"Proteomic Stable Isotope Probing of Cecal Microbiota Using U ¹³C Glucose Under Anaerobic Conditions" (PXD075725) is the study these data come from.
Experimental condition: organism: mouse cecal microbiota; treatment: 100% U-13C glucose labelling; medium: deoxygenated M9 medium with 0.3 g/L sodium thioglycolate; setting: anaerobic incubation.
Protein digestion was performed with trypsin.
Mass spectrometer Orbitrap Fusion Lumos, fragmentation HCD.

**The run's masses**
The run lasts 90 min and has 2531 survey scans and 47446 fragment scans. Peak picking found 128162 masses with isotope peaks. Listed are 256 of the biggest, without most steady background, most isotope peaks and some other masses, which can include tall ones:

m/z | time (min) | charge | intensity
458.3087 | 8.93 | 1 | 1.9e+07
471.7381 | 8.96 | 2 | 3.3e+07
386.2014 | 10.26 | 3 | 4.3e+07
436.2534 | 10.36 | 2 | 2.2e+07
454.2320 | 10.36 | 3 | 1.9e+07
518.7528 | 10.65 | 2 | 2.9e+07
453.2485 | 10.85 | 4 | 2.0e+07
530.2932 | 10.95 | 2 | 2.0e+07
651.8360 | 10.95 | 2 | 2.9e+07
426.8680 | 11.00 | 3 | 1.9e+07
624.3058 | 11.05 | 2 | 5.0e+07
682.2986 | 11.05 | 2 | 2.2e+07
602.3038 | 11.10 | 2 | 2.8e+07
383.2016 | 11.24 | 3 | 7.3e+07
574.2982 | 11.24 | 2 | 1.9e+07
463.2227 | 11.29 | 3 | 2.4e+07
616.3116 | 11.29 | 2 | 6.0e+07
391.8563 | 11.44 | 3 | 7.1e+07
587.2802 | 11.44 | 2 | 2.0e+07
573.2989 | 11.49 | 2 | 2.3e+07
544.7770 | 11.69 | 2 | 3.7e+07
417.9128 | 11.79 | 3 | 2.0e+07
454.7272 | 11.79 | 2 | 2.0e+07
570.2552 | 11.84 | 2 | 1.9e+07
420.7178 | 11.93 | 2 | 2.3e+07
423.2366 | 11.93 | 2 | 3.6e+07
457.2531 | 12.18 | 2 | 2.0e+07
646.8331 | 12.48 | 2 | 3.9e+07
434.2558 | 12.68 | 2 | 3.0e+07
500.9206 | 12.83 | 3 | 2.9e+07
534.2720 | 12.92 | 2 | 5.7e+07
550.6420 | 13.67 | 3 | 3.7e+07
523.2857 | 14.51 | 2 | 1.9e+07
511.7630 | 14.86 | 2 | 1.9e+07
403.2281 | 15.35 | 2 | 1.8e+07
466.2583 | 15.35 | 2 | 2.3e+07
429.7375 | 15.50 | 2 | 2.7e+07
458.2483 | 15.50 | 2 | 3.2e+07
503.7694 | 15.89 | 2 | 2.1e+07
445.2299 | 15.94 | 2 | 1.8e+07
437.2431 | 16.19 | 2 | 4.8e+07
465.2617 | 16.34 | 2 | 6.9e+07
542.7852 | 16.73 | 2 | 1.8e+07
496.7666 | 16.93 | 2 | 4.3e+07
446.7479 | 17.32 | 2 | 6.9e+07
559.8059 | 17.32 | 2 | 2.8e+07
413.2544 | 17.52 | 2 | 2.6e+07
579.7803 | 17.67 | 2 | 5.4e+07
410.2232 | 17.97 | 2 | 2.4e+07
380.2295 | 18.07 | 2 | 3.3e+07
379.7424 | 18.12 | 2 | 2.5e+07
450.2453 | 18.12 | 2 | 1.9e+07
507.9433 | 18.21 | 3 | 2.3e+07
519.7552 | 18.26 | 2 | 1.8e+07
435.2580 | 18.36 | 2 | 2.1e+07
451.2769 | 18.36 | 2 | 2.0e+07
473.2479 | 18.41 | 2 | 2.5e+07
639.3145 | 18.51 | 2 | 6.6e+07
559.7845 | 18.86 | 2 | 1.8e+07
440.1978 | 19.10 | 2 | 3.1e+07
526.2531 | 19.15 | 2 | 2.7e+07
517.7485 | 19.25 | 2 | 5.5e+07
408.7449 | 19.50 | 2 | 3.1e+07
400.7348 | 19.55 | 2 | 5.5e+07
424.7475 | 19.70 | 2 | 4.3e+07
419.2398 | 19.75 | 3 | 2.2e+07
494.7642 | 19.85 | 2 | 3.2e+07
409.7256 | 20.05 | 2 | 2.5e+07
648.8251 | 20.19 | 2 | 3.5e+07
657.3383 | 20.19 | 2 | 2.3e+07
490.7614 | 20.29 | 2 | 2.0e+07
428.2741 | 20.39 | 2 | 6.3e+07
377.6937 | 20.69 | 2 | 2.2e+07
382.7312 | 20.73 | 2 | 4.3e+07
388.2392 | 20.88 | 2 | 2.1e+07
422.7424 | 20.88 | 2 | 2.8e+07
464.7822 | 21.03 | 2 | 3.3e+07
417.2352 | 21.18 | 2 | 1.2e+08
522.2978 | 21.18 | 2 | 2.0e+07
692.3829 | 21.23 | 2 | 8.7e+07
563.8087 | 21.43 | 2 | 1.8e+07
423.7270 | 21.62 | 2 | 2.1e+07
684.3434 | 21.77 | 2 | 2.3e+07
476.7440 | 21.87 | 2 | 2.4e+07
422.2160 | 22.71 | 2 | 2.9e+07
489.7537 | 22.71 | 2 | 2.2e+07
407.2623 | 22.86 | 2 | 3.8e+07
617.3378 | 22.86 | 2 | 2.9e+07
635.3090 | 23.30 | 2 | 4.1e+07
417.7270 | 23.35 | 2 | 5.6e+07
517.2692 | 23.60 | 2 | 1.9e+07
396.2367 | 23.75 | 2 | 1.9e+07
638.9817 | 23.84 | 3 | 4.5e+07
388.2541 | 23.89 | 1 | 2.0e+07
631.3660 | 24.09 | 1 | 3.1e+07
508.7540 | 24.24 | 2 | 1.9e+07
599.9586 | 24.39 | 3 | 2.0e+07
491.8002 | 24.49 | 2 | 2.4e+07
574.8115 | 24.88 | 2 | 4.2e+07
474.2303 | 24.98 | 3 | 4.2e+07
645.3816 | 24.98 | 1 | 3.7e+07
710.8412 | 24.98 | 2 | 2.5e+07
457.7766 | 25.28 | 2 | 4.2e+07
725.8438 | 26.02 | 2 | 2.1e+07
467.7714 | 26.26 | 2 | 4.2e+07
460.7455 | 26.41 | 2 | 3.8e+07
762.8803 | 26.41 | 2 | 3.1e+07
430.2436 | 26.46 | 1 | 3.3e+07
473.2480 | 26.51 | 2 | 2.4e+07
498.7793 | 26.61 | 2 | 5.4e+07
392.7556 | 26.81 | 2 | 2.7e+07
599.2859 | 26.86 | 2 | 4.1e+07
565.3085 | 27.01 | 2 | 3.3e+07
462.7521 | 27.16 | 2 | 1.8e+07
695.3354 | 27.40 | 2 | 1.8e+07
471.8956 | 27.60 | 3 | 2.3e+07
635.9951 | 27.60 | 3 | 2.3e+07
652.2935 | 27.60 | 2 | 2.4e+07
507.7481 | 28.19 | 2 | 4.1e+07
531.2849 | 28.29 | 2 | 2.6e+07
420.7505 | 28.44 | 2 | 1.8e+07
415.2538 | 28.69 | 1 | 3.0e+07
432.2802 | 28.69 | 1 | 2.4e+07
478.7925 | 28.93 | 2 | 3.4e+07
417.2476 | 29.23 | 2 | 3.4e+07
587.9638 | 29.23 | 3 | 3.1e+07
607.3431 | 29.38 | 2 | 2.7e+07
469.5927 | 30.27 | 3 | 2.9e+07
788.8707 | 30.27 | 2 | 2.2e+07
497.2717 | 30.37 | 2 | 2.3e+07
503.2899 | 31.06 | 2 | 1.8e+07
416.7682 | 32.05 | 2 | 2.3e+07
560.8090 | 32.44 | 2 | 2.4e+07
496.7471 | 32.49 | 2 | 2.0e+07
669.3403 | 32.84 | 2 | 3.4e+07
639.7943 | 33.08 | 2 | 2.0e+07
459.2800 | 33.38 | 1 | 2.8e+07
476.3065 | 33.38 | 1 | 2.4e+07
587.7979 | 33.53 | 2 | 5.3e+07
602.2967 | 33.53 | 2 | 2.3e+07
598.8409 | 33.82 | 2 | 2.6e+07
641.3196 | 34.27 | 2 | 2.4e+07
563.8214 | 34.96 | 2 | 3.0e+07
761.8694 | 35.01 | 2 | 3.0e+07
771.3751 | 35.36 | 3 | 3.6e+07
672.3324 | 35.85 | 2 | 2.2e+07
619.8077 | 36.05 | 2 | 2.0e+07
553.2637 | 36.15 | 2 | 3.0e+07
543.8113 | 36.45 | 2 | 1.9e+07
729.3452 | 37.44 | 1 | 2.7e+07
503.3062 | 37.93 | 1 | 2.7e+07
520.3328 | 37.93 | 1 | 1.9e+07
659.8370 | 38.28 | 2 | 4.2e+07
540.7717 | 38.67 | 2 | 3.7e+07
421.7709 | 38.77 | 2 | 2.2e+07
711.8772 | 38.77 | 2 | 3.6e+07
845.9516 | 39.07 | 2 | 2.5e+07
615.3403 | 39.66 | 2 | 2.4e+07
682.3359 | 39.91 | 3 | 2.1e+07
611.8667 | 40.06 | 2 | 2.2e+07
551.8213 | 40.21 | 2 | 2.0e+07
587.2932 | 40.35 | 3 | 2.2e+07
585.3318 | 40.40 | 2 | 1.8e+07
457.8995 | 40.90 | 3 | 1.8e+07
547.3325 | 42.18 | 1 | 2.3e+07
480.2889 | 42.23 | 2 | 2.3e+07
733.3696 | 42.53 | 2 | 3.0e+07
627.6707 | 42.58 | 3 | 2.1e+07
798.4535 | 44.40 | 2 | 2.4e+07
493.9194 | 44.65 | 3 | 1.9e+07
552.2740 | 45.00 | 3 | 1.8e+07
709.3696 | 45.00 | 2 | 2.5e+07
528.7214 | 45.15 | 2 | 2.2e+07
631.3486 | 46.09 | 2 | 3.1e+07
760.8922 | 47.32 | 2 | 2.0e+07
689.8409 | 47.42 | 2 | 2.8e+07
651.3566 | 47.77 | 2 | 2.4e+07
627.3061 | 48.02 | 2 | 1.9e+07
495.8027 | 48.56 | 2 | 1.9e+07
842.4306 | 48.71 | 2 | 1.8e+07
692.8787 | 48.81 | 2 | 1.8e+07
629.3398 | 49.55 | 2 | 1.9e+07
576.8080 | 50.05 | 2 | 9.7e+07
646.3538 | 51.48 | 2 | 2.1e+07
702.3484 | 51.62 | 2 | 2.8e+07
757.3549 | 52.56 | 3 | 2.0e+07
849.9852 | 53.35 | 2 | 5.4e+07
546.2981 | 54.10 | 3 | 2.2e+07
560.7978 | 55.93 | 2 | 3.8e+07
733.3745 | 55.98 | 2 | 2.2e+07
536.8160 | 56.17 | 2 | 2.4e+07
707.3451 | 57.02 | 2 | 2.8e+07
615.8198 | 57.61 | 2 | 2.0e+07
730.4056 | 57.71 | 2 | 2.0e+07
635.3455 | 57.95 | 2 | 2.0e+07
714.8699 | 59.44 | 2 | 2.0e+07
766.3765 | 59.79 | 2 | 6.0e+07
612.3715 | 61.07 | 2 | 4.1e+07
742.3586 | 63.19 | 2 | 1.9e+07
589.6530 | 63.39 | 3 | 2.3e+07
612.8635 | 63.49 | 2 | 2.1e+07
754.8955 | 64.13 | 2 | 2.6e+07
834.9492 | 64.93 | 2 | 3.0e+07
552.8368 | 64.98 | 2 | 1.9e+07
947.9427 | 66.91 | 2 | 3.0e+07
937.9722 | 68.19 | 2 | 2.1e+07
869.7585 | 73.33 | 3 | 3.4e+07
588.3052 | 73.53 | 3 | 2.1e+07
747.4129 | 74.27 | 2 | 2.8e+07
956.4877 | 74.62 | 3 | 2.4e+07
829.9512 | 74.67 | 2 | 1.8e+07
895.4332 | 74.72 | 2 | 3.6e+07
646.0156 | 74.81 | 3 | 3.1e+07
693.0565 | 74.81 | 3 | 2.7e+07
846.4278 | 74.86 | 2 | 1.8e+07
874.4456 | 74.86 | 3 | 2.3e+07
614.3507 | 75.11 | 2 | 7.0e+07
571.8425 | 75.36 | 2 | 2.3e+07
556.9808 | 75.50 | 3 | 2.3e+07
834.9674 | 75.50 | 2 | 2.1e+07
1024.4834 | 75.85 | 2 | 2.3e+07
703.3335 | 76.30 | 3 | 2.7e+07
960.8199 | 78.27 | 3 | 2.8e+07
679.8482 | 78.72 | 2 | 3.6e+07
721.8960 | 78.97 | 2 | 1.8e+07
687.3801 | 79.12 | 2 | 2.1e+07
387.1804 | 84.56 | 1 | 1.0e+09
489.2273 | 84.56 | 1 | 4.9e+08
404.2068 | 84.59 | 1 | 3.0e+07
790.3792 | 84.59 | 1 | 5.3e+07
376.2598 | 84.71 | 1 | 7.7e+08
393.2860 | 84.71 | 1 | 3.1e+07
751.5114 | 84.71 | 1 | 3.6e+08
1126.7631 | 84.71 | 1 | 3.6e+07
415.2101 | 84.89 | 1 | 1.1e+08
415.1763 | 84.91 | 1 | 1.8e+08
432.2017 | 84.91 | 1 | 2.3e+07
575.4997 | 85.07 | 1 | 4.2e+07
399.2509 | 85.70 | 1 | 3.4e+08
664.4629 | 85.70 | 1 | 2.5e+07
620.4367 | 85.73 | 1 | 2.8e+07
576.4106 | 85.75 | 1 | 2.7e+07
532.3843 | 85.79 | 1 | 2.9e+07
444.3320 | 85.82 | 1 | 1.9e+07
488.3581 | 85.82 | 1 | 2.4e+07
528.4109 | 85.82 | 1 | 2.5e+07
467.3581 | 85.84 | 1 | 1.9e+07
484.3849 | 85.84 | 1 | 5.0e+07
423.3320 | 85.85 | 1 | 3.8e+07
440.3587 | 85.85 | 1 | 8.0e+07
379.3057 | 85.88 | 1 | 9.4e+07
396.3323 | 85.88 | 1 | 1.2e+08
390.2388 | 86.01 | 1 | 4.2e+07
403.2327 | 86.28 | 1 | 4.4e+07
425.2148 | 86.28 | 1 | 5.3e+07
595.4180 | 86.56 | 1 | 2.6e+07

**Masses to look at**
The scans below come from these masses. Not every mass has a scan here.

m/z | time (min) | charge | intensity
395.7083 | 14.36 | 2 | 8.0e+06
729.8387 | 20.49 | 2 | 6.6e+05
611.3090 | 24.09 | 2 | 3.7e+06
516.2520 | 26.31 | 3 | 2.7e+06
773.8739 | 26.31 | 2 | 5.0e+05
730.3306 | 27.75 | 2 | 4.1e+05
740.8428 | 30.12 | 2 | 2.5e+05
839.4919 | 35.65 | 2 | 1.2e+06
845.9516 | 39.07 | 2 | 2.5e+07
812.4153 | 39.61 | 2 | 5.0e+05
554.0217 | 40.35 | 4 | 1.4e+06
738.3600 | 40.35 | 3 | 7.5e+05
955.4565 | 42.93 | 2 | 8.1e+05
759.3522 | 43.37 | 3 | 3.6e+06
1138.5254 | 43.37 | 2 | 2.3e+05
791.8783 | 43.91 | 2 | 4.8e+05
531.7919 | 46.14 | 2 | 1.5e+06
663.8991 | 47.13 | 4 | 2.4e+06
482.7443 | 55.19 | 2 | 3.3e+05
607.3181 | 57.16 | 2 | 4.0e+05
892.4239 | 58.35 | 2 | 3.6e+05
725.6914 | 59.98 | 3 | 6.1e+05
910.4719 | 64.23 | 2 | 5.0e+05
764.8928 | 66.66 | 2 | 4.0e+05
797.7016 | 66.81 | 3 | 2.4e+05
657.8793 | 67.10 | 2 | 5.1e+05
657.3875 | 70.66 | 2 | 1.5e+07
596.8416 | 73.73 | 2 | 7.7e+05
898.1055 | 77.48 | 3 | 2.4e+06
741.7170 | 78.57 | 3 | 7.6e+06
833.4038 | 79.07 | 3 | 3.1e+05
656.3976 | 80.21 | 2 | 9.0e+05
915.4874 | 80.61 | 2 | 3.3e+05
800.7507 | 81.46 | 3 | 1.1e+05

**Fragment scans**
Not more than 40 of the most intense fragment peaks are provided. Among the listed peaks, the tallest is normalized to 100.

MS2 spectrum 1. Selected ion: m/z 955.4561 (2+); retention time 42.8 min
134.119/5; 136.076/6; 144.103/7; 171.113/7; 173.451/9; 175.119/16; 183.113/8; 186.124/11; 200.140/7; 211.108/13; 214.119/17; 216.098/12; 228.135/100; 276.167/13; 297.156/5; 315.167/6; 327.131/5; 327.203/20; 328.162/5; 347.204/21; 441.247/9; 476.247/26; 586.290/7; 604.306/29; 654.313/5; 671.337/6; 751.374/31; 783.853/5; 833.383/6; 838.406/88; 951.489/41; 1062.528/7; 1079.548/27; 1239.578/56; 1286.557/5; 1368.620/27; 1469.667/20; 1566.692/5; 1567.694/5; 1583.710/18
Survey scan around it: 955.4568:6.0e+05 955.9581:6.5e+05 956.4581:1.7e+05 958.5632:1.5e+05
Ranking:
* INVNTEC[Carbamidomethyl]QLSFQEATR: 99%
Explained peaks:
mz,ion
175.119,y_1
186.124,NV-CO internal
200.140,a_2
211.108,b_2-NH3
214.119,NV internal
216.098,NT internal
228.135,b_2
276.167,y_2
297.156,VNT-H2O internal
315.167,VNT internal
327.203,b_3
328.162,NVN internal
347.204,y_3
441.247,b_4
476.247,y_4
586.290,y_5-H2O
604.306,y_5
654.313,b_6-NH3
671.337,b_6
751.374,y_6
783.853,y_13-NH3^2+
833.383,y_14-NH3^2+
838.406,y_7
951.489,y_8
1062.528,y_9-NH3
1079.548,y_9
1239.578,y_10
1368.620,y_11
1469.667,y_12
1566.692,y_13-NH3
1567.694,y_13-NH3 iso1
1583.710,y_13

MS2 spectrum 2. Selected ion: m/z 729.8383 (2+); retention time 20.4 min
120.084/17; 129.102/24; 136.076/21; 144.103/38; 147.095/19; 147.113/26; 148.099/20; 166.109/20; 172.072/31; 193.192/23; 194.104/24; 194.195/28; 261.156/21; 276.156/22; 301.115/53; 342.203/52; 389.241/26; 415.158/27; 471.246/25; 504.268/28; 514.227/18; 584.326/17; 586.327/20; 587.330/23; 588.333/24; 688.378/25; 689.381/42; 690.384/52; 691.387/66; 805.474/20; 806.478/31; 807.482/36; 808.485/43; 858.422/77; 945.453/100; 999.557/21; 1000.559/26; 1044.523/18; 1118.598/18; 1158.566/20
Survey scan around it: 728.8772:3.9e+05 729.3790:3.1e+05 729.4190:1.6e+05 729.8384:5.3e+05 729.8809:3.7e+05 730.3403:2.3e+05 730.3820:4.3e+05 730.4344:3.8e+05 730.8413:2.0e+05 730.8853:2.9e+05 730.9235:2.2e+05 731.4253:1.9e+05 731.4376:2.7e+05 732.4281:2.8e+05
Ranking:
* NGENVSPEELENK: 99%
Explained peaks:
mz,ion
129.102,y_1-H2O
147.113,y_1
172.072,b_2
261.156,y_2
301.115,b_3
415.158,b_4
514.227,b_5
858.422,y_7
945.453,y_8
1044.523,y_9
1158.566,y_10

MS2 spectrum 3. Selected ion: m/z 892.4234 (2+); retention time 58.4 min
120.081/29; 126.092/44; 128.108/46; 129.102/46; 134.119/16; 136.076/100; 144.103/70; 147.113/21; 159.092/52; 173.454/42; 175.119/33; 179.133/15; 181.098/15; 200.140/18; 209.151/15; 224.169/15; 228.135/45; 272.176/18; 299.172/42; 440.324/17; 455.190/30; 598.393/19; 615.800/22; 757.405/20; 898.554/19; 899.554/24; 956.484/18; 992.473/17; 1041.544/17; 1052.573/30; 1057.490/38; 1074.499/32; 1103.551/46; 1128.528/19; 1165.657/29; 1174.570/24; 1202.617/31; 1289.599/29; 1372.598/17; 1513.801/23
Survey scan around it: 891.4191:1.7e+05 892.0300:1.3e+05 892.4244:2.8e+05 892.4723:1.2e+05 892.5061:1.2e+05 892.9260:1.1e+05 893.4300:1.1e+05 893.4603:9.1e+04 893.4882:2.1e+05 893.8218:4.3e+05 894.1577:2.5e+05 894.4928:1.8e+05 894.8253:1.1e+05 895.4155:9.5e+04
Ranking:
* LNALDEAGYQFQQMR: 90%
Explained peaks:
mz,ion
120.081,Imm-F
136.076,Imm-Y
175.119,y_1
200.140,a_2
228.135,b_2
299.172,b_3
1057.490,y_8
1128.528,y_9
1372.598,y_11

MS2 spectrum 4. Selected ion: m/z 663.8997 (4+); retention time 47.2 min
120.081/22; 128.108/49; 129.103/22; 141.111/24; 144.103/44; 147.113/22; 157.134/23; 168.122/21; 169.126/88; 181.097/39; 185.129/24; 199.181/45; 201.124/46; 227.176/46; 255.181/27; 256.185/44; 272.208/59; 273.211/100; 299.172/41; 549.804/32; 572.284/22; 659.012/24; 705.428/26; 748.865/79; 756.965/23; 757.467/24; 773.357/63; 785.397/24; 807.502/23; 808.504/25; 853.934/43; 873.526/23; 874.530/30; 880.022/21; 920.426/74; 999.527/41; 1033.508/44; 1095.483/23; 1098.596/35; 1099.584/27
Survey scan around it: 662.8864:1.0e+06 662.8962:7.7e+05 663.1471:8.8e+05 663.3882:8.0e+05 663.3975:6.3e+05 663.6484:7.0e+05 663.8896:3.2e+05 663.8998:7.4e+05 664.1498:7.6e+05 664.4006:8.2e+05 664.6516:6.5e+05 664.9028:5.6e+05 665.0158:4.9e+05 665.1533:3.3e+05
Ranking: unassigned

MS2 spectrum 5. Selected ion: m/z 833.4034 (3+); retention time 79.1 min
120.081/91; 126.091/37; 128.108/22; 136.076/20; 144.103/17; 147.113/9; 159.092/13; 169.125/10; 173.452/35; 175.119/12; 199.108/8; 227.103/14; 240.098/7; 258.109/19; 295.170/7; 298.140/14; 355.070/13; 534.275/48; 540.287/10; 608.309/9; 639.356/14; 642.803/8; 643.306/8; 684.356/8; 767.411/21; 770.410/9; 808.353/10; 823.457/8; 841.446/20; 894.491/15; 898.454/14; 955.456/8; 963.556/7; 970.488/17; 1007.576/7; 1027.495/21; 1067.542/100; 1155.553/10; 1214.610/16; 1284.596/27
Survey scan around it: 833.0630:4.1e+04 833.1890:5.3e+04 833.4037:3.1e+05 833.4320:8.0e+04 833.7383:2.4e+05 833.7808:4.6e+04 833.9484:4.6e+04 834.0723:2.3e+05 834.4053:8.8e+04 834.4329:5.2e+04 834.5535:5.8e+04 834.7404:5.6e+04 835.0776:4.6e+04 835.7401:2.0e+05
Ranking:
* TPMPIAQME[Methyl]QE[Methyl]FPEAYAEFLK: 35%
Explained peaks:
mz,ion
120.081,Imm-F
136.076,Imm-Y
147.113,y_1
199.108,b_2
227.103,PE internal
295.170,y_5-H2O^2+
298.140,PEA internal
534.275,y_9^2+
540.287,b_5
770.410,y_6
841.446,y_7
970.488,y_8
1027.495,y_17-H2O^2+
1067.542,y_9
1214.610,y_10
1284.596,b_11

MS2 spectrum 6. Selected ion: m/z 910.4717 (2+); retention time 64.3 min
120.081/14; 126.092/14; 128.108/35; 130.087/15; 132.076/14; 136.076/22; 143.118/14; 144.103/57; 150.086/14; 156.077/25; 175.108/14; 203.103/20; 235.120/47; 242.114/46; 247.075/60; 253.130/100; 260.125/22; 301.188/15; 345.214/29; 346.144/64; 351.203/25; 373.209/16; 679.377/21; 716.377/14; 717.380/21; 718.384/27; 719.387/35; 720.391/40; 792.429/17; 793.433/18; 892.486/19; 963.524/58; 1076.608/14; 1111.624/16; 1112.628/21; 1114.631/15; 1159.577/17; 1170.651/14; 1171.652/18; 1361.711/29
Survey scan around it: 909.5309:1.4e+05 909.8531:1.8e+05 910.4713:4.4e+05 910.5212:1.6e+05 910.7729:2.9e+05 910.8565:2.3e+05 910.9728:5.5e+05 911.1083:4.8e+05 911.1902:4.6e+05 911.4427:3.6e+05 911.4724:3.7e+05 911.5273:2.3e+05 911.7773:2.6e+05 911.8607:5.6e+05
Ranking:
* MDVIGNNIANVNTVAFK: 90%
Explained peaks:
mz,ion
120.081,Imm-F
130.087,y_1-NH3
247.075,b_2
346.144,b_3
679.377,y_6
892.486,y_8
963.524,y_9
1076.608,y_10
1361.711,y_13

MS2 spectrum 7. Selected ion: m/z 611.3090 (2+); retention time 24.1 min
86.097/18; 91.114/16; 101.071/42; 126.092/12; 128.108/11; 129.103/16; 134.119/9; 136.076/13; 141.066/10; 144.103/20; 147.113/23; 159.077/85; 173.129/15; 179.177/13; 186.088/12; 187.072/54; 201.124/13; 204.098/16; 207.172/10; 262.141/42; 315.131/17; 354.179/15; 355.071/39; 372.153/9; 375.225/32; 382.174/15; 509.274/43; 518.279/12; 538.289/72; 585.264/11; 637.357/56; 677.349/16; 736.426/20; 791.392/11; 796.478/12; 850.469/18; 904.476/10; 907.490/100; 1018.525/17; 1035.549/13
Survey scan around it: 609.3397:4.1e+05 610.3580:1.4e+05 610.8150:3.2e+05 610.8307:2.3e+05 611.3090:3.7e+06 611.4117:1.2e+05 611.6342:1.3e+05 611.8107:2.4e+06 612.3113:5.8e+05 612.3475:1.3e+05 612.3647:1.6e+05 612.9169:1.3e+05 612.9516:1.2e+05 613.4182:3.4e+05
Ranking:
* DAQGNVVYLDK: 99%
Explained peaks:
mz,ion
86.097,Imm-L/I
101.071,Imm-Q
129.103,y_1-H2O
136.076,Imm-Y
147.113,y_1
159.077,a_2
186.088,QG internal
187.072,b_2
262.141,y_2
315.131,b_3
372.153,b_4
375.225,y_3
509.274,y_9-H2O^2+
518.279,y_9^2+
538.289,y_4
585.264,b_6
637.357,y_5
736.426,y_6
850.469,y_7
907.490,y_8
1018.525,y_9-NH3
1035.549,y_9

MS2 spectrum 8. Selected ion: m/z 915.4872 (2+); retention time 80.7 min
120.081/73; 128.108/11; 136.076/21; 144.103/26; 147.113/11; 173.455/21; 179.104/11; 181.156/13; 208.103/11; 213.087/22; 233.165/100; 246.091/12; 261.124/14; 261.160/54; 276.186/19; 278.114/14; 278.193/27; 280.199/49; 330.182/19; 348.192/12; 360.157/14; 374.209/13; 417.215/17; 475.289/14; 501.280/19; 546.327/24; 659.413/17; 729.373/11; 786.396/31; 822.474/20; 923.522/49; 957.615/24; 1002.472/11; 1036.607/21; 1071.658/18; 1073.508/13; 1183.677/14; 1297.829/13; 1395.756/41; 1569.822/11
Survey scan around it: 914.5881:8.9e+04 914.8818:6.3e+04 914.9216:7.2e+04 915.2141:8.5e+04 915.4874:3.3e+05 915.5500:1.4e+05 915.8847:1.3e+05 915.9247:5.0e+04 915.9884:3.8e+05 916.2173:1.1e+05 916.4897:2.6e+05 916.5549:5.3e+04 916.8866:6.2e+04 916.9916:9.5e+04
Ranking:
* FLSSPDFLTYLANTLK: 99%
Explained peaks:
mz,ion
120.081,Imm-F
136.076,Imm-Y
147.113,y_1
213.087,PD internal
233.165,a_2
261.160,b_2
330.182,b_3-H2O
348.192,b_3
360.157,PDF internal
417.215,b_4-H2O
475.289,y_4
546.327,y_5
659.413,y_6
822.474,y_7
923.522,y_8
1036.607,y_9
1183.677,y_10
1395.756,y_12
1569.822,y_14

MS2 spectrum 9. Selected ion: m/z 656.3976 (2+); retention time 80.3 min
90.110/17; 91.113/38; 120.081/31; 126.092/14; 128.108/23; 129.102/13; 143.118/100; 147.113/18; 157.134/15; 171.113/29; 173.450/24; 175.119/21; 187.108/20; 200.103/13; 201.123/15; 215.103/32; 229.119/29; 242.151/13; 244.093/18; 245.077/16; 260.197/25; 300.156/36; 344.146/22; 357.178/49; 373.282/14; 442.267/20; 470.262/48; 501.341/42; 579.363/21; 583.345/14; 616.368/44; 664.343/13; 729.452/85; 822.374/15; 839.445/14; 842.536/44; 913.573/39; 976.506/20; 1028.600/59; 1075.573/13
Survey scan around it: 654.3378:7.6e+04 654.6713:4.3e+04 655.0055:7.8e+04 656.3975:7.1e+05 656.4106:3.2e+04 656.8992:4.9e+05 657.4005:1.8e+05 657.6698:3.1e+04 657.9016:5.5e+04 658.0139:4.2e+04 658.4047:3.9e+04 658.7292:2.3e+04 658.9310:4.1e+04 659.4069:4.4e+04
Ranking:
* GIIDAILDGAILK: 99%
Explained peaks:
mz,ion
129.102,y_1-H2O
143.118,a_2
147.113,y_1
171.113,b_2
201.123,ID-CO internal
229.119,ID internal
242.151,GAI internal
244.093,DGA internal
260.197,y_2
300.156,IDA internal
357.178,LDGA internal
373.282,y_3
442.267,a_5
470.262,b_5
501.341,y_5
583.345,b_6
616.368,y_6
729.452,y_7
842.536,y_8
913.573,y_9
1028.600,y_10

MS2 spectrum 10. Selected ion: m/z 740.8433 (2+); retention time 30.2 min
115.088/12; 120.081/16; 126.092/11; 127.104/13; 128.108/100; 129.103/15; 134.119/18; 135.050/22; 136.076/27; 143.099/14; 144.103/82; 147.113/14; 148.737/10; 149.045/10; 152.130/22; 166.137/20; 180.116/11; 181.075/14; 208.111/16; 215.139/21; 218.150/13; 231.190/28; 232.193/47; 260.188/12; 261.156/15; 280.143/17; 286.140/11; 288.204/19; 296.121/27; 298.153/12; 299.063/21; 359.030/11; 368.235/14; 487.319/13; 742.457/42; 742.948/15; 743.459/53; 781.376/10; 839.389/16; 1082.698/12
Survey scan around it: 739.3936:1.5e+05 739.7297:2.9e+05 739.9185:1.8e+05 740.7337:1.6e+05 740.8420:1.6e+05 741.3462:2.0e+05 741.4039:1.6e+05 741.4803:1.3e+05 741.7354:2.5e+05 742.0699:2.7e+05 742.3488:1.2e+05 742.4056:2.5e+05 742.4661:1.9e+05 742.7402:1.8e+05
Ranking:
* ELAENEGYEDLAK: 60%
Explained peaks:
mz,ion
129.103,y_1-H2O
136.076,Imm-Y
147.113,y_1
215.139,a_2
218.150,y_2

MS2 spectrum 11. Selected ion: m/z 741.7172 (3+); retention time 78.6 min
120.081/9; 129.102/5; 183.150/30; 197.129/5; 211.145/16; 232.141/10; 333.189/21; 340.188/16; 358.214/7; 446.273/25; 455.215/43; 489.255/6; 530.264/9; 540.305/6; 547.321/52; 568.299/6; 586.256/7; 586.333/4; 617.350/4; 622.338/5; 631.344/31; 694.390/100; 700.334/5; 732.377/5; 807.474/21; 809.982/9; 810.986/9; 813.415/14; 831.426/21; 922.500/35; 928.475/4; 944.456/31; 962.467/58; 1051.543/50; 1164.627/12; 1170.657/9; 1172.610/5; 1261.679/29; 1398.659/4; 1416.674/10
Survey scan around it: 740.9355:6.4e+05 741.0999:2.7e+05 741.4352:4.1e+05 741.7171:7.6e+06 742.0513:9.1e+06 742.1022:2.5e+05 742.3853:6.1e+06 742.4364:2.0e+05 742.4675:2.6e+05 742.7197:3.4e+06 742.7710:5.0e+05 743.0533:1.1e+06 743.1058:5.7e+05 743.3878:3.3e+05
Ranking:
* ETDKPFLMPIEDIFTITGR: 99%
Explained peaks:
mz,ion
120.081,Imm-F
183.150,PI-CO internal
211.145,PI internal
232.141,y_2
333.189,y_3
340.188,PIE internal
358.214,PFL internal
446.273,y_4
455.215,PIED internal
489.255,PFLM internal
530.264,b_9^2+
547.321,y_5
568.299,PIEDI internal
622.338,y_11-H2O^2+
631.344,y_11^2+
694.390,y_6
700.334,b_6-H2O
807.474,y_7
813.415,b_7-H2O
831.426,b_7
922.500,y_8
944.456,b_8-H2O
962.467,b_8
1051.543,y_9
1164.627,y_10
1172.610,b_10
1261.679,y_11
1398.659,b_12-H2O
1416.674,b_12

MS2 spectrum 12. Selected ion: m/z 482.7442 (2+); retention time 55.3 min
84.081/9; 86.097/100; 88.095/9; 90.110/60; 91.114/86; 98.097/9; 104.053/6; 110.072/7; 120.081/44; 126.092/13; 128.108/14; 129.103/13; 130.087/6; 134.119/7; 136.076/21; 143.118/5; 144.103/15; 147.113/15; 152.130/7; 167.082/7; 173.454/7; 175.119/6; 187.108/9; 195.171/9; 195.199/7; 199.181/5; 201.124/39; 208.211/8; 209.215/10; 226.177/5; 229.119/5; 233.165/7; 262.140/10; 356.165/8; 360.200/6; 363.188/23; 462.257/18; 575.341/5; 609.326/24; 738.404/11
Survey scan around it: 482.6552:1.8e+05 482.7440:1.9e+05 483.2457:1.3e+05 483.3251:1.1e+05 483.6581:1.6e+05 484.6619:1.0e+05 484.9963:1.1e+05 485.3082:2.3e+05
Ranking:
* [Gln->pyro-Glu]-QMIFVTDK: 99%
Explained peaks:
mz,ion
84.081,Imm-K-NH3
86.097,Imm-L/I
104.053,Imm-M
120.081,Imm-F
129.103,y_1-H2O
130.087,y_1-NH3
147.113,y_1
262.140,y_2
356.165,b_3
363.188,y_3
462.257,y_4
609.326,y_5

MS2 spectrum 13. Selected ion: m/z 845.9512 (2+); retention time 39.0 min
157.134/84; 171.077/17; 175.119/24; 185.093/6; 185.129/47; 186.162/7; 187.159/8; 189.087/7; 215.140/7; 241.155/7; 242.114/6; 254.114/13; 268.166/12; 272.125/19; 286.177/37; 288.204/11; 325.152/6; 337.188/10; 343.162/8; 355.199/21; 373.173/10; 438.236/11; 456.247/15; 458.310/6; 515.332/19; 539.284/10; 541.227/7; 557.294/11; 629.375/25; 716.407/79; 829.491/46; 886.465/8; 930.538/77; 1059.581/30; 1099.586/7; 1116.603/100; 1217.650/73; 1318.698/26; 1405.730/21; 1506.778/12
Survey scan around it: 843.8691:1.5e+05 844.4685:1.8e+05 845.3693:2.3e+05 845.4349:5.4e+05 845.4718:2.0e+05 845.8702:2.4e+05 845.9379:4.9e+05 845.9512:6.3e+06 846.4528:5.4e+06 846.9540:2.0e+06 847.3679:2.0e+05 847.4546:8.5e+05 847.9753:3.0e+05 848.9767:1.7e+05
Ranking:
* AITATTGEN[Deamidated]LSNGGLIR picked at isotope +2: 75%
* AITATTGENLSNGGLIR picked at isotope +3: 15%
Either deamidation, or the instrument picked a heavier isotope.
Explained peaks under the best match:
mz,ion
157.134,a_2
175.119,y_1
185.129,b_2
215.140,IT internal
268.166,b_3-H2O
286.177,b_3
288.204,y_2
458.310,y_4
515.332,y_5
629.375,y_6
716.407,y_7
829.491,y_8

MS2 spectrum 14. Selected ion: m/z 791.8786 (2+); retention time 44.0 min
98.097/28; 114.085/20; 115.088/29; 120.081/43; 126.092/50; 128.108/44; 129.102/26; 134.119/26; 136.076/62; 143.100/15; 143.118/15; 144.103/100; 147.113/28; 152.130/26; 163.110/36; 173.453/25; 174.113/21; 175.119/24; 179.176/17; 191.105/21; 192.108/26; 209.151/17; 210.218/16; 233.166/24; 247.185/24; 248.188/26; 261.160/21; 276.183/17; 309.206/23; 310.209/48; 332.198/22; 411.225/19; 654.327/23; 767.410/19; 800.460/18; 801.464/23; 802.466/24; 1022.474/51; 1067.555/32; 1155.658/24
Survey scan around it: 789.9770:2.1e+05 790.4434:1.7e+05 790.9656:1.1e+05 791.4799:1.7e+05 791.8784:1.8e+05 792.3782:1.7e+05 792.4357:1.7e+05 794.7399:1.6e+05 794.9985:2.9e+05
Ranking:
* SGNQEGSGVLGWTYK: 90%
Explained peaks:
mz,ion
129.102,y_1-H2O
136.076,Imm-Y
147.113,y_1
411.225,y_3
654.327,y_5
767.410,y_6
1067.555,y_10

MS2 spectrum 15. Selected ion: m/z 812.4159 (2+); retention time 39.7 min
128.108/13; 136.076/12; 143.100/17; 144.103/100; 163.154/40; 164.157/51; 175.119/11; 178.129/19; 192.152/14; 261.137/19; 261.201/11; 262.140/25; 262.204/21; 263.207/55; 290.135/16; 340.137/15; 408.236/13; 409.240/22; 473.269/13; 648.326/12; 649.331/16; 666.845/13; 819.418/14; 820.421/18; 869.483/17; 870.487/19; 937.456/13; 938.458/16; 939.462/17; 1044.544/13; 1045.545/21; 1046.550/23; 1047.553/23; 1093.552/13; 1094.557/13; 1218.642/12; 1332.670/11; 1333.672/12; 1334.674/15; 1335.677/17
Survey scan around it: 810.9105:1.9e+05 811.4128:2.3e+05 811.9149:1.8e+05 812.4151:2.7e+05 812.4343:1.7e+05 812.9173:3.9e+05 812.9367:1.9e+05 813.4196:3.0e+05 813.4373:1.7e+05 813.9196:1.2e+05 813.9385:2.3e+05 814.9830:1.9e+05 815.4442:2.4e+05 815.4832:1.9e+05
Ranking: no peptide assigned

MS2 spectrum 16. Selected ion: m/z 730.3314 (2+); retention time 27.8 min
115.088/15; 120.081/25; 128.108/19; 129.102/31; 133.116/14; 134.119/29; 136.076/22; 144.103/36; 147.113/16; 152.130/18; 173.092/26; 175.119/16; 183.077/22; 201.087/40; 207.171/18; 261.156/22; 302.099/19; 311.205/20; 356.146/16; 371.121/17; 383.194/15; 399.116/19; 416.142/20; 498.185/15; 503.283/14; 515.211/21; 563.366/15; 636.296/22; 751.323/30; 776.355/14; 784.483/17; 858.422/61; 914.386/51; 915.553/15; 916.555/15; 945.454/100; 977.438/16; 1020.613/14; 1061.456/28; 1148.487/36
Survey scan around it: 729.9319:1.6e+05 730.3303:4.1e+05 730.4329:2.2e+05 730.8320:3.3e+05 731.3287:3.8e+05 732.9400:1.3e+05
Against scan 2, the neutral mass is about 0.99 Da heavier. The peaks in common include scan 2's y_1, y_2, y_7 and y_8. Moved by the same mass: that scan's b_3 to 302.099, b_4 to 416.142, b_5 to 515.211.
Ranking:
* N[Deamidated]GENVSPEELENK: 95%
Explained peaks:
mz,ion
129.102,y_1-H2O
147.113,y_1
261.156,y_2
302.099,b_3
356.146,PEE internal
399.116,b_4-NH3
416.142,b_4
498.185,b_5-NH3
503.283,y_4
515.211,b_5
858.422,y_7
945.454,y_8

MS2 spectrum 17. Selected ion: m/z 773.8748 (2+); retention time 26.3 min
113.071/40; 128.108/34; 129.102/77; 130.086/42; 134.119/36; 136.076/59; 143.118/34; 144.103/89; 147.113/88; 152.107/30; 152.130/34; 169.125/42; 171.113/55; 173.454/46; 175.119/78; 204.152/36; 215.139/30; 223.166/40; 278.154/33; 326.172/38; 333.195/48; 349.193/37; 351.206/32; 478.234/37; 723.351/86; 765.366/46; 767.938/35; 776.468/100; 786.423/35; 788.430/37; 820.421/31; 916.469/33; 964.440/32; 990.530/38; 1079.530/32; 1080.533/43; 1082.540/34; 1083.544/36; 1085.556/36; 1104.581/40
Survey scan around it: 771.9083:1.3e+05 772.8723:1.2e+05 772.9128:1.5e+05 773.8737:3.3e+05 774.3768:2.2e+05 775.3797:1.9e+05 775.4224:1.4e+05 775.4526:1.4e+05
Ranking:
* TPDENGLDKVEAMK: 99%
Explained peaks:
mz,ion
129.102,y_1-H2O
130.086,y_1-NH3
147.113,y_1
171.113,a_2
278.154,y_2
349.193,y_3
478.234,y_4
723.351,y_13^2+
765.366,precursor-NH3^2+
820.421,y_7
990.530,y_9
1104.581,y_10

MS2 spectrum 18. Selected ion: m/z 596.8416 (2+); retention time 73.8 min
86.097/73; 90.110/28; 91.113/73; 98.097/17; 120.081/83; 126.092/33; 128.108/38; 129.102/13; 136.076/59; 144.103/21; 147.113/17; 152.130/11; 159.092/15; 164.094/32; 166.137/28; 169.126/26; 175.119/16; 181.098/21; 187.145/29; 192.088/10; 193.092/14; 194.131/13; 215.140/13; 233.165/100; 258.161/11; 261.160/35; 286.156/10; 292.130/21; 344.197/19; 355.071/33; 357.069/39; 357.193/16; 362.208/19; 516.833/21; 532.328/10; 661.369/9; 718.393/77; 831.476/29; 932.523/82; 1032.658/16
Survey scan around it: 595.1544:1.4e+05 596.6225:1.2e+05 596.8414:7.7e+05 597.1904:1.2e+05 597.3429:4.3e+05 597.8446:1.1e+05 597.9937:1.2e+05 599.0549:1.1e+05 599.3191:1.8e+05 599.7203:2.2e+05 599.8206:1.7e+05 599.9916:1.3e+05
Ranking:
* FITIGEIMLR: 95%
Explained peaks:
mz,ion
86.097,Imm-L/I
120.081,Imm-F
175.119,y_1
187.145,IT-CO internal
215.140,IT internal
233.165,a_2
261.160,b_2
344.197,b_3-H2O
362.208,b_3
532.328,y_4
661.369,y_5
718.393,y_6
831.476,y_7
932.523,y_8

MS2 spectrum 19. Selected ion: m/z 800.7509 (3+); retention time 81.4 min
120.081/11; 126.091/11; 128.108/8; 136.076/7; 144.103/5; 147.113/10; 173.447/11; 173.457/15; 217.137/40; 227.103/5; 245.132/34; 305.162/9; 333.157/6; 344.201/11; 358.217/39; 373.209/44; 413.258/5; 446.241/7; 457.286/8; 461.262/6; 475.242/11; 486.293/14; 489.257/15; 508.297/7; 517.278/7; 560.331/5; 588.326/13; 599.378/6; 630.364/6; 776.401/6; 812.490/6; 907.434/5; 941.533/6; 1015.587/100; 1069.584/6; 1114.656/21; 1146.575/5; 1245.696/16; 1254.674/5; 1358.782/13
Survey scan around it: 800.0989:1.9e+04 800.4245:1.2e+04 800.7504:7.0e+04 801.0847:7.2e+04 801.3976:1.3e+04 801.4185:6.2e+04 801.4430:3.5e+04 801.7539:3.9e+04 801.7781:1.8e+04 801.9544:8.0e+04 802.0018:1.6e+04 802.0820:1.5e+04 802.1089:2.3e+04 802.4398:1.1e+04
Ranking:
* GAGFIALWC[Carbamidomethyl]GIANGAENVLLPEK: 99%
Explained peaks:
mz,ion
120.081,Imm-F
147.113,y_1
305.162,a_4
333.157,b_4
373.209,y_3
446.241,b_5
486.293,y_4
517.278,b_6
599.378,y_5
630.364,b_7
812.490,y_7
941.533,y_8
1069.584,y_10
1146.575,b_11
1254.674,y_12

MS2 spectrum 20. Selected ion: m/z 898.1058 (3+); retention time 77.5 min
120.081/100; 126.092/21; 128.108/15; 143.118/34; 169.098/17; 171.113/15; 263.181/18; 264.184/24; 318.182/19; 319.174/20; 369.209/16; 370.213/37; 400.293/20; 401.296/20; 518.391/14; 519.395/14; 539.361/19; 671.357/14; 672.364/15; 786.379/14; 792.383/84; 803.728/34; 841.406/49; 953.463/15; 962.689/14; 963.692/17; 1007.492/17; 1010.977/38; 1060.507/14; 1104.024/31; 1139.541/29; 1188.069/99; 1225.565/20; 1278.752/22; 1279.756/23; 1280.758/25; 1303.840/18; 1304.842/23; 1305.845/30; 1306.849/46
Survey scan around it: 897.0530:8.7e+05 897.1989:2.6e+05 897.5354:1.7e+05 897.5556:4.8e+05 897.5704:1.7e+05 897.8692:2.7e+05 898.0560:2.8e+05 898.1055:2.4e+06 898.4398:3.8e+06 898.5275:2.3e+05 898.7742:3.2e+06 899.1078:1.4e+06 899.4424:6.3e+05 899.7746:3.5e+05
Ranking:
* GIFPASVDLTTDLHSMGQFIQDGSR: 90%
Explained peaks:
mz,ion
120.081,Imm-F
143.118,a_2
169.098,PA internal
171.113,b_2
318.182,b_3
319.174,y_3
672.364,b_7
792.383,y_22^3+
841.406,y_23^3+
953.463,y_17^2+
1007.492,y_9
1010.977,y_18^2+
1060.507,y_19^2+
1104.024,y_20^2+
1139.541,y_21^2+
1188.069,y_22^2+
1225.565,y_11

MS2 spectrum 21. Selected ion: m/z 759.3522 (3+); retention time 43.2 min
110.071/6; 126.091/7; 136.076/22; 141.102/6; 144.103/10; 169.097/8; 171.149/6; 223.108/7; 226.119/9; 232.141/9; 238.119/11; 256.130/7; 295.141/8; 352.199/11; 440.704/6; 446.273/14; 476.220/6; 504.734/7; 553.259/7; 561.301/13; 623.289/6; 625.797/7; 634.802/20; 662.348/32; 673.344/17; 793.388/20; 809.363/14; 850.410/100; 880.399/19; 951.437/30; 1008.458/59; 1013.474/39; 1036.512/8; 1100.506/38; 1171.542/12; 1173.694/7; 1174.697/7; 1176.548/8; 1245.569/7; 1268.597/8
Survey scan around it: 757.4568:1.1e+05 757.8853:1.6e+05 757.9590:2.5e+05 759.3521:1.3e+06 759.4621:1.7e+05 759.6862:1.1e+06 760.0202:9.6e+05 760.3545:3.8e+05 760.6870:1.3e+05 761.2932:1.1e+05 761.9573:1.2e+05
Ranking:
* TLHPDNMAAGPASYGMTDTLGR: 99%
Explained peaks:
mz,ion
110.071,Imm-H
136.076,Imm-Y
141.102,PA-CO internal
169.097,PA internal
226.119,AGP internal
232.141,y_2
238.119,PAS-H2O internal
256.130,PAS internal
352.199,b_3
440.704,b_8^2+
446.273,y_4
476.220,b_9^2+
504.734,b_10^2+
553.259,b_11^2+
561.301,y_5
623.289,b_13-H2O^2+
625.797,y_12-H2O^2+
634.802,y_12^2+
662.348,y_6
793.388,y_7
809.363,b_7
850.410,y_8
880.399,b_8
951.437,b_9
1008.458,b_10
1013.474,y_9
1100.506,y_10
1171.542,y_11
1176.548,b_12
1245.569,b_13-H2O
1268.597,y_12

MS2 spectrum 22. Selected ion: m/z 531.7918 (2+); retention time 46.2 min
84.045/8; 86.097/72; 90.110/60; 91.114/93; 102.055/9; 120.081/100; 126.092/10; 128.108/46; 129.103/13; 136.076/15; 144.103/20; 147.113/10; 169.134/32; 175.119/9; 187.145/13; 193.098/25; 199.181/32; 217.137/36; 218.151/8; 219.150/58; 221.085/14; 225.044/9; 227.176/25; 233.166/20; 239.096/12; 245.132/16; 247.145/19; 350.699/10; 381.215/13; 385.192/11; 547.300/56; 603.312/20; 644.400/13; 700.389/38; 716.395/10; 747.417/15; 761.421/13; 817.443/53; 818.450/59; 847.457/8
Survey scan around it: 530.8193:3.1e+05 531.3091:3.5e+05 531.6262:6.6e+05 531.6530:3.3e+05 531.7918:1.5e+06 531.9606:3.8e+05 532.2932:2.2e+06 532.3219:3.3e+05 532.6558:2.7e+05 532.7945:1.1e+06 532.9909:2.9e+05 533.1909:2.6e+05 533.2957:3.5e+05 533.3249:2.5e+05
Ranking:
* LMASIPFAGR: 90%
Explained peaks:
mz,ion
86.097,Imm-L/I
120.081,Imm-F
175.119,y_1
217.137,a_2
245.132,b_2
385.192,b_4-H2O
547.300,y_5
747.417,y_7
818.450,y_8

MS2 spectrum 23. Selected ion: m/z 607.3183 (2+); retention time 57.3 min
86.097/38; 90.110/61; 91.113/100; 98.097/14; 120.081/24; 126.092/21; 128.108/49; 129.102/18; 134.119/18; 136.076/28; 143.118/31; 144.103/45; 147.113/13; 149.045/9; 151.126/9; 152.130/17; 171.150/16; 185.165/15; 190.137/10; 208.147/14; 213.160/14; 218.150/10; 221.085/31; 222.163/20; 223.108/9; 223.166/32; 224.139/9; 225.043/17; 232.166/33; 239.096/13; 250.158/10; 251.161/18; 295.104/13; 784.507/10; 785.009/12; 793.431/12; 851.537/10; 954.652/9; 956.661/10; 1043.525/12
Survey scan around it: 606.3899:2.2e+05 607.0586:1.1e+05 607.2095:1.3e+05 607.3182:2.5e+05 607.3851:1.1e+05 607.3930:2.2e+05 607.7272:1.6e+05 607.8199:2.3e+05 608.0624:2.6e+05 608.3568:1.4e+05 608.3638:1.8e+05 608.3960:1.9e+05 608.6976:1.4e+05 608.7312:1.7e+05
Ranking:
* GISYMFLTGPK: 90%
Explained peaks:
mz,ion
86.097,Imm-L/I
120.081,Imm-F
129.102,y_1-H2O
136.076,Imm-Y
143.118,a_2
147.113,y_1
793.431,y_7
1043.525,y_9

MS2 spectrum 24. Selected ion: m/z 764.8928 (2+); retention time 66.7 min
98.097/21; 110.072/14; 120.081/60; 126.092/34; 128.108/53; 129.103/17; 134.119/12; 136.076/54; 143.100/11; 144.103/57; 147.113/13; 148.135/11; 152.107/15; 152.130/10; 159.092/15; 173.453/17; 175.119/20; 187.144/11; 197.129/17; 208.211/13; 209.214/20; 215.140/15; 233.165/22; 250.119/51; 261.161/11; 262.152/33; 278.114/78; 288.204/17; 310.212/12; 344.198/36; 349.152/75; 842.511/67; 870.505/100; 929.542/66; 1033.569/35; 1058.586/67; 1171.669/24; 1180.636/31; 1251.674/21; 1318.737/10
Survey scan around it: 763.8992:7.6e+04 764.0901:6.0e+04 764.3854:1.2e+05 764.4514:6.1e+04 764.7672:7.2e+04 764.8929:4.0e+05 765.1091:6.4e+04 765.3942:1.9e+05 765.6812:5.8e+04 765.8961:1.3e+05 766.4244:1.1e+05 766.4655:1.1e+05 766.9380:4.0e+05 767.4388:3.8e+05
Ranking:
* NYAFYPIVIADSR: 99%
Explained peaks:
mz,ion
120.081,Imm-F
136.076,Imm-Y
175.119,y_1
250.119,a_2
262.152,y_2
278.114,b_2
310.212,PIV internal
349.152,b_3
870.505,y_8
1033.569,y_9
1180.636,y_10
1251.674,y_11

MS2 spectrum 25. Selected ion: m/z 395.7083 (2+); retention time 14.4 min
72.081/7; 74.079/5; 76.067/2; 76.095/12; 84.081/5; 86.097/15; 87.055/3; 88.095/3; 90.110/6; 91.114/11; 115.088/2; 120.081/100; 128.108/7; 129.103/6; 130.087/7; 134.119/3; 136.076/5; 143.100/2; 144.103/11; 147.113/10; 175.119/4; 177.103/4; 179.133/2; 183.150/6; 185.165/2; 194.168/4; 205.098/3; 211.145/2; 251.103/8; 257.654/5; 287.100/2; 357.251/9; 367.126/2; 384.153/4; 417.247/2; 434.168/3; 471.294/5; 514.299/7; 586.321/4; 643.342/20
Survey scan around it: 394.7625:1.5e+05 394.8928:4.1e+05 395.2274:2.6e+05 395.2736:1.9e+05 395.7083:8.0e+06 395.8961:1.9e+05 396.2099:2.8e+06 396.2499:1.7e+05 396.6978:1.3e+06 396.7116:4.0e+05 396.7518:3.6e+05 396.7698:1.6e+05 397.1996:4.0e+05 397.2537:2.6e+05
Ranking:
* FGDNPIK: 98%
Explained peaks:
mz,ion
84.081,Imm-K-NH3
86.097,Imm-L/I
87.055,Imm-N
120.081,Imm-F
129.103,y_1-H2O
130.087,y_1-NH3
147.113,y_1
177.103,a_2
183.150,PI-CO internal
205.098,b_2
211.145,PI internal
287.100,GDN internal
357.251,y_3
384.153,GDNP internal
434.168,b_4
471.294,y_4
586.321,y_5
643.342,y_6

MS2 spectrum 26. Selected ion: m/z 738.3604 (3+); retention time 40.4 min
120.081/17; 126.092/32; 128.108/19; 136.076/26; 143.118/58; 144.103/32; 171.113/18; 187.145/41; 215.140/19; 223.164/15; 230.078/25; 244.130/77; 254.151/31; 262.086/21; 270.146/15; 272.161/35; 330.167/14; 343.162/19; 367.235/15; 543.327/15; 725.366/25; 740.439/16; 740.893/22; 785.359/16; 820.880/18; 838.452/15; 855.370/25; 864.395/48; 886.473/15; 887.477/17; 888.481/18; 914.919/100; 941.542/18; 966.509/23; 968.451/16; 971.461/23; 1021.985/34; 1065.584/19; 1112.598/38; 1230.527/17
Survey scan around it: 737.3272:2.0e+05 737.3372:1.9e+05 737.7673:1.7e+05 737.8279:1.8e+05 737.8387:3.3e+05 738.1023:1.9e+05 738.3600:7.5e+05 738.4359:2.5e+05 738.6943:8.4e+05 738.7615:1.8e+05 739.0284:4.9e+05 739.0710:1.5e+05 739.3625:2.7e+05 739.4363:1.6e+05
Ranking:
* GITITSAATTC[Carbamidomethyl]HWTLEDHAK: 90%
Explained peaks:
mz,ion
143.118,a_2
171.113,b_2
244.130,AAT internal
254.151,b_3-H2O
272.161,b_3
367.235,b_4-H2O
785.359,y_13^2+
820.880,y_14^2+
864.395,y_15^2+
914.919,y_16^2+
971.461,y_17^2+
1021.985,y_18^2+

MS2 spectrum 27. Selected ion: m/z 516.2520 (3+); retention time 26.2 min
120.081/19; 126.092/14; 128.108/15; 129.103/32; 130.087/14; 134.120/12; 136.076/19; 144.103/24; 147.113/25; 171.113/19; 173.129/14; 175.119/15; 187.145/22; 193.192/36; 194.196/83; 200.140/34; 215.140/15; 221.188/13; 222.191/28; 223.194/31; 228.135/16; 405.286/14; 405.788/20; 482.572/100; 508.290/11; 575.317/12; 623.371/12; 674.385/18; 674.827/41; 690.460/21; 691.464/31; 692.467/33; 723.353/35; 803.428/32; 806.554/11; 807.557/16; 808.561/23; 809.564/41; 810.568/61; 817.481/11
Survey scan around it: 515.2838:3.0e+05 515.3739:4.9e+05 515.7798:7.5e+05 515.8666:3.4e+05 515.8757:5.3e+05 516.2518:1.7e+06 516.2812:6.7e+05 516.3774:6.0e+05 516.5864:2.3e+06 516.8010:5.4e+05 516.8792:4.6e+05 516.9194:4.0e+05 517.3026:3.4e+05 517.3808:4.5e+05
Ranking:
* TPDENGLDKVEAMK: 60%
Explained peaks:
mz,ion
129.103,y_1-H2O
130.087,y_1-NH3
147.113,y_1
171.113,a_2
482.572,y_13^3+
674.827,y_12^2+
723.353,y_13^2+

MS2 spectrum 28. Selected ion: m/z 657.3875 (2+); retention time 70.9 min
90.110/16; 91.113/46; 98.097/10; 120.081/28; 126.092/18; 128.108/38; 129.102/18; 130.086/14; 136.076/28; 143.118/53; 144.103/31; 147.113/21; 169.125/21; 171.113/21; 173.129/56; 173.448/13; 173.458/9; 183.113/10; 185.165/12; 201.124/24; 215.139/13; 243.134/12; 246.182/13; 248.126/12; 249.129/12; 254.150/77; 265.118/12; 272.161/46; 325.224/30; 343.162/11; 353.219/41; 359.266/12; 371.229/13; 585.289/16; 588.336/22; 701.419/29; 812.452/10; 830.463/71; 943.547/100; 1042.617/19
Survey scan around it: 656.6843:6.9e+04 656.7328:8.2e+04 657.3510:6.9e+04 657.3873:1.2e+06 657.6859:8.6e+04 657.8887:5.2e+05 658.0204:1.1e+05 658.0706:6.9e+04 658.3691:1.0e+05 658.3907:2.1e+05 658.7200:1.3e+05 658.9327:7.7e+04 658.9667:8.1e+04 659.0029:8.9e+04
Ranking:
* GLTVLELNDLVK: 99%
Explained peaks:
mz,ion
129.102,y_1-H2O
130.086,y_1-NH3
143.118,a_2
147.113,y_1
171.113,b_2
173.129,TV-CO internal
183.113,TV-H2O internal
201.124,TV internal
215.139,LT internal
243.134,LE internal
246.182,y_2
254.150,b_3-H2O
272.161,b_3
343.162,LND internal
353.219,b_4-H2O
359.266,y_3
371.229,b_4
588.336,y_5
701.419,y_6
812.452,y_7-H2O
830.463,y_7
943.547,y_8
1042.617,y_9

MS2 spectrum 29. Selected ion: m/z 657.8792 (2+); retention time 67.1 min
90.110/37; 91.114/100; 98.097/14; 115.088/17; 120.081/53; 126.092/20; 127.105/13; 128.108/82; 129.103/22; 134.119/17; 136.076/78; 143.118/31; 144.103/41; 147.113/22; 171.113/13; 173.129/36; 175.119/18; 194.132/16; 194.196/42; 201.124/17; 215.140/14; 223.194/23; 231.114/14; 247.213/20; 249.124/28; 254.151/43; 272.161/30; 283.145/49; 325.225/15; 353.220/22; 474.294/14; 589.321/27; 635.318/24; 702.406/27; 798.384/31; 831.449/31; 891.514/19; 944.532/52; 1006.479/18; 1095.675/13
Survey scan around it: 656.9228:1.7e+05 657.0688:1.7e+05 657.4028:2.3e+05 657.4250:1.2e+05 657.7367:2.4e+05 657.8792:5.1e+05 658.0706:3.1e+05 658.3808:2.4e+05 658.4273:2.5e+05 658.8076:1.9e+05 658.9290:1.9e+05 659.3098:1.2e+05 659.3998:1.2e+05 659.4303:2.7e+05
Relative to scan 28, the neutral mass is about 0.98 Da heavier. Recurring here: scan 28's b_2, b_3 and y_1. Shifted by that mass: scan 28's y_5 to 589.321, y_6 to 702.406, y_7 to 831.449, y_8 to 944.532.
Ranking:
* GLTVLELN[Deamidated]DLVK: 99%
Explained peaks:
mz,ion
129.103,y_1-H2O
143.118,a_2
147.113,y_1
171.113,b_2
254.151,b_3-H2O
272.161,b_3
353.220,b_4-H2O
474.294,y_4
589.321,y_5
702.406,y_6
831.449,y_7
944.532,y_8

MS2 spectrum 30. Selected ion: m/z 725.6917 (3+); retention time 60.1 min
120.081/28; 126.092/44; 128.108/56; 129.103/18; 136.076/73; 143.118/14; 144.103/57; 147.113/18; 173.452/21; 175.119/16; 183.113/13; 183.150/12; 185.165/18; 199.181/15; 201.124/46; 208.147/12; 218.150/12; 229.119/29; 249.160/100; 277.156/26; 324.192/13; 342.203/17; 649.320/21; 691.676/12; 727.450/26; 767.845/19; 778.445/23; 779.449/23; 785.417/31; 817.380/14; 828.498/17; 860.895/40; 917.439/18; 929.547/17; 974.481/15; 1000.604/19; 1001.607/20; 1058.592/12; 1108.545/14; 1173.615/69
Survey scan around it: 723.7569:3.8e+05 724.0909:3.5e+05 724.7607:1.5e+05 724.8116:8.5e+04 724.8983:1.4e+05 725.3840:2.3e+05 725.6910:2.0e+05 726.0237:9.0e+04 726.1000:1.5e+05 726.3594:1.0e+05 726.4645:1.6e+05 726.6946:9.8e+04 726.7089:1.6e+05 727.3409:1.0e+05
Ranking:
* EVLLSVEDVYNQHPEFEK: 90%
Explained peaks:
mz,ion
120.081,Imm-F
129.103,y_1-H2O
136.076,Imm-Y
147.113,y_1
201.124,a_2
229.119,b_2
324.192,b_3-H2O
342.203,b_3
649.320,y_5
767.845,y_12^2+
817.380,y_13^2+
860.895,y_14^2+
917.439,y_15^2+
Probable second peptide in the scan: YIDETTPWILAK, 2+, precursor 725.38. Ions: y_2 218.150, b_2 277.156, y_6 727.450, y_7 828.498, y_8 929.547, y_9 1058.592, y_10 1173.615

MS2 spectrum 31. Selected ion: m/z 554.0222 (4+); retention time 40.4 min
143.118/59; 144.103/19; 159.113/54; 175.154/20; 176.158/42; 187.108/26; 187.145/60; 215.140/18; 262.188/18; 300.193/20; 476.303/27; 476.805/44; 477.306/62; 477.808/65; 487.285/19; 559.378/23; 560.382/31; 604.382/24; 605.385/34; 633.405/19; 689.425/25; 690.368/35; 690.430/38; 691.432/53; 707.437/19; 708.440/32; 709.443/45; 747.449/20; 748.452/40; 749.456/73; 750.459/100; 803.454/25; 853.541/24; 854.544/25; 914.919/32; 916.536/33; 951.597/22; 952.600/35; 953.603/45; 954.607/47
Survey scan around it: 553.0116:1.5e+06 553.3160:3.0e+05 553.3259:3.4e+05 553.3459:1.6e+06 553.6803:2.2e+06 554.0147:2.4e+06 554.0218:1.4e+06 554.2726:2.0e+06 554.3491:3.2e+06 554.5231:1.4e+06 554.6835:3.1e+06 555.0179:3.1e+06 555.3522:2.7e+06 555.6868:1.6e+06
Ranking:
* GITITSAATTC[Carbamidomethyl]HWTLEDHAK: 60%
Explained peaks:
mz,ion
143.118,a_2
914.919,y_16^2+

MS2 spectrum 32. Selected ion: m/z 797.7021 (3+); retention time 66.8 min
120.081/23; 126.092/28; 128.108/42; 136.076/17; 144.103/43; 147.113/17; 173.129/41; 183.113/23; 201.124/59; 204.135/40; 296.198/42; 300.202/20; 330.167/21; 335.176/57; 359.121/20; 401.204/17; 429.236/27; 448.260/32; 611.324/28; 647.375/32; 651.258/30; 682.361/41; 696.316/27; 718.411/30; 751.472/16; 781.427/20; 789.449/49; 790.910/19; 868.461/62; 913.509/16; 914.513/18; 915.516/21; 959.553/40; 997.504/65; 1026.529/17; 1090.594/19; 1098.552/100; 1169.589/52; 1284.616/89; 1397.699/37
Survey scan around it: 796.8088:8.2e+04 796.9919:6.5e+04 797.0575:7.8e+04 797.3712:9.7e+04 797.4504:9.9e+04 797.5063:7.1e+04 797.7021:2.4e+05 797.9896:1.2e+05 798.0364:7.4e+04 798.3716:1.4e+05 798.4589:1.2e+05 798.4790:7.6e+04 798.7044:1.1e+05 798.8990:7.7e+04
Ranking:
* HIDC[Carbamidomethyl]GIAEC[Carbamidomethyl]NMMGIAAGIATTGK: 90%
Explained peaks:
mz,ion
147.113,y_1
204.135,y_2
611.324,y_13^2+
647.375,y_7
651.258,b_11^2+
696.316,b_6
718.411,y_8
789.449,y_9
959.553,y_11
1090.594,y_12

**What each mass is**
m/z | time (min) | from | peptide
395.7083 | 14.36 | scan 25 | FGDNPIK
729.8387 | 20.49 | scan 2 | NGENVSPEELENK
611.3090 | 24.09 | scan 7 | DAQGNVVYLDK
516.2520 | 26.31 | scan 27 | TPDENGLDKVEAMK (uncertain)
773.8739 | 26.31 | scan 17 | TPDENGLDKVEAMK
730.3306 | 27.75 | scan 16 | N[Deamidated]GENVSPEELENK
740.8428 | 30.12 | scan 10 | ELAENEGYEDLAK (uncertain)
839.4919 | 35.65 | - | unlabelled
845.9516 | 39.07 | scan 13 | AITATTGEN[Deamidated]LSNGGLIR picked at isotope +2 (uncertain)
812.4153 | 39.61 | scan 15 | unlabelled
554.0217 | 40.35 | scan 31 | GITITSAATTC[Carbamidomethyl]HWTLEDHAK (uncertain)
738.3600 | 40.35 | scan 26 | GITITSAATTC[Carbamidomethyl]HWTLEDHAK
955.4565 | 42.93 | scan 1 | INVNTEC[Carbamidomethyl]QLSFQEATR
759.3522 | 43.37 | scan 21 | TLHPDNMAAGPASYGMTDTLGR
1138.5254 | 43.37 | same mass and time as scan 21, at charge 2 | TLHPDNMAAGPASYGMTDTLGR
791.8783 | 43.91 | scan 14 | SGNQEGSGVLGWTYK
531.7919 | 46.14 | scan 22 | LMASIPFAGR
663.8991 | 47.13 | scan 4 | unlabelled
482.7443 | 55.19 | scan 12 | [Gln->pyro-Glu]-QMIFVTDK
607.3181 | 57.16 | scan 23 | GISYMFLTGPK
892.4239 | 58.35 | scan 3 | LNALDEAGYQFQQMR
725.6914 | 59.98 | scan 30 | EVLLSVEDVYNQHPEFEK
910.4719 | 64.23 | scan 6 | MDVIGNNIANVNTVAFK
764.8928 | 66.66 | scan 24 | NYAFYPIVIADSR
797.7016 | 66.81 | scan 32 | HIDC[Carbamidomethyl]GIAEC[Carbamidomethyl]NMMGIAAGIATTGK
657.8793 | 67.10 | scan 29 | GLTVLELN[Deamidated]DLVK
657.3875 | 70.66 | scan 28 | GLTVLELNDLVK
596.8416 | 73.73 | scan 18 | FITIGEIMLR
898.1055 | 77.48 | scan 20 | GIFPASVDLTTDLHSMGQFIQDGSR
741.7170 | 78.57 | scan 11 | ETDKPFLMPIEDIFTITGR
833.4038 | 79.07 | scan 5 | TPMPIAQME[Methyl]QE[Methyl]FPEAYAEFLK (only a guess)
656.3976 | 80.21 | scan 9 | GIIDAILDGAILK
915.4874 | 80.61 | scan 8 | FLSSPDFLTYLANTLK
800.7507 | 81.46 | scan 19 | GAGFIALWC[Carbamidomethyl]GIANGAENVLLPEK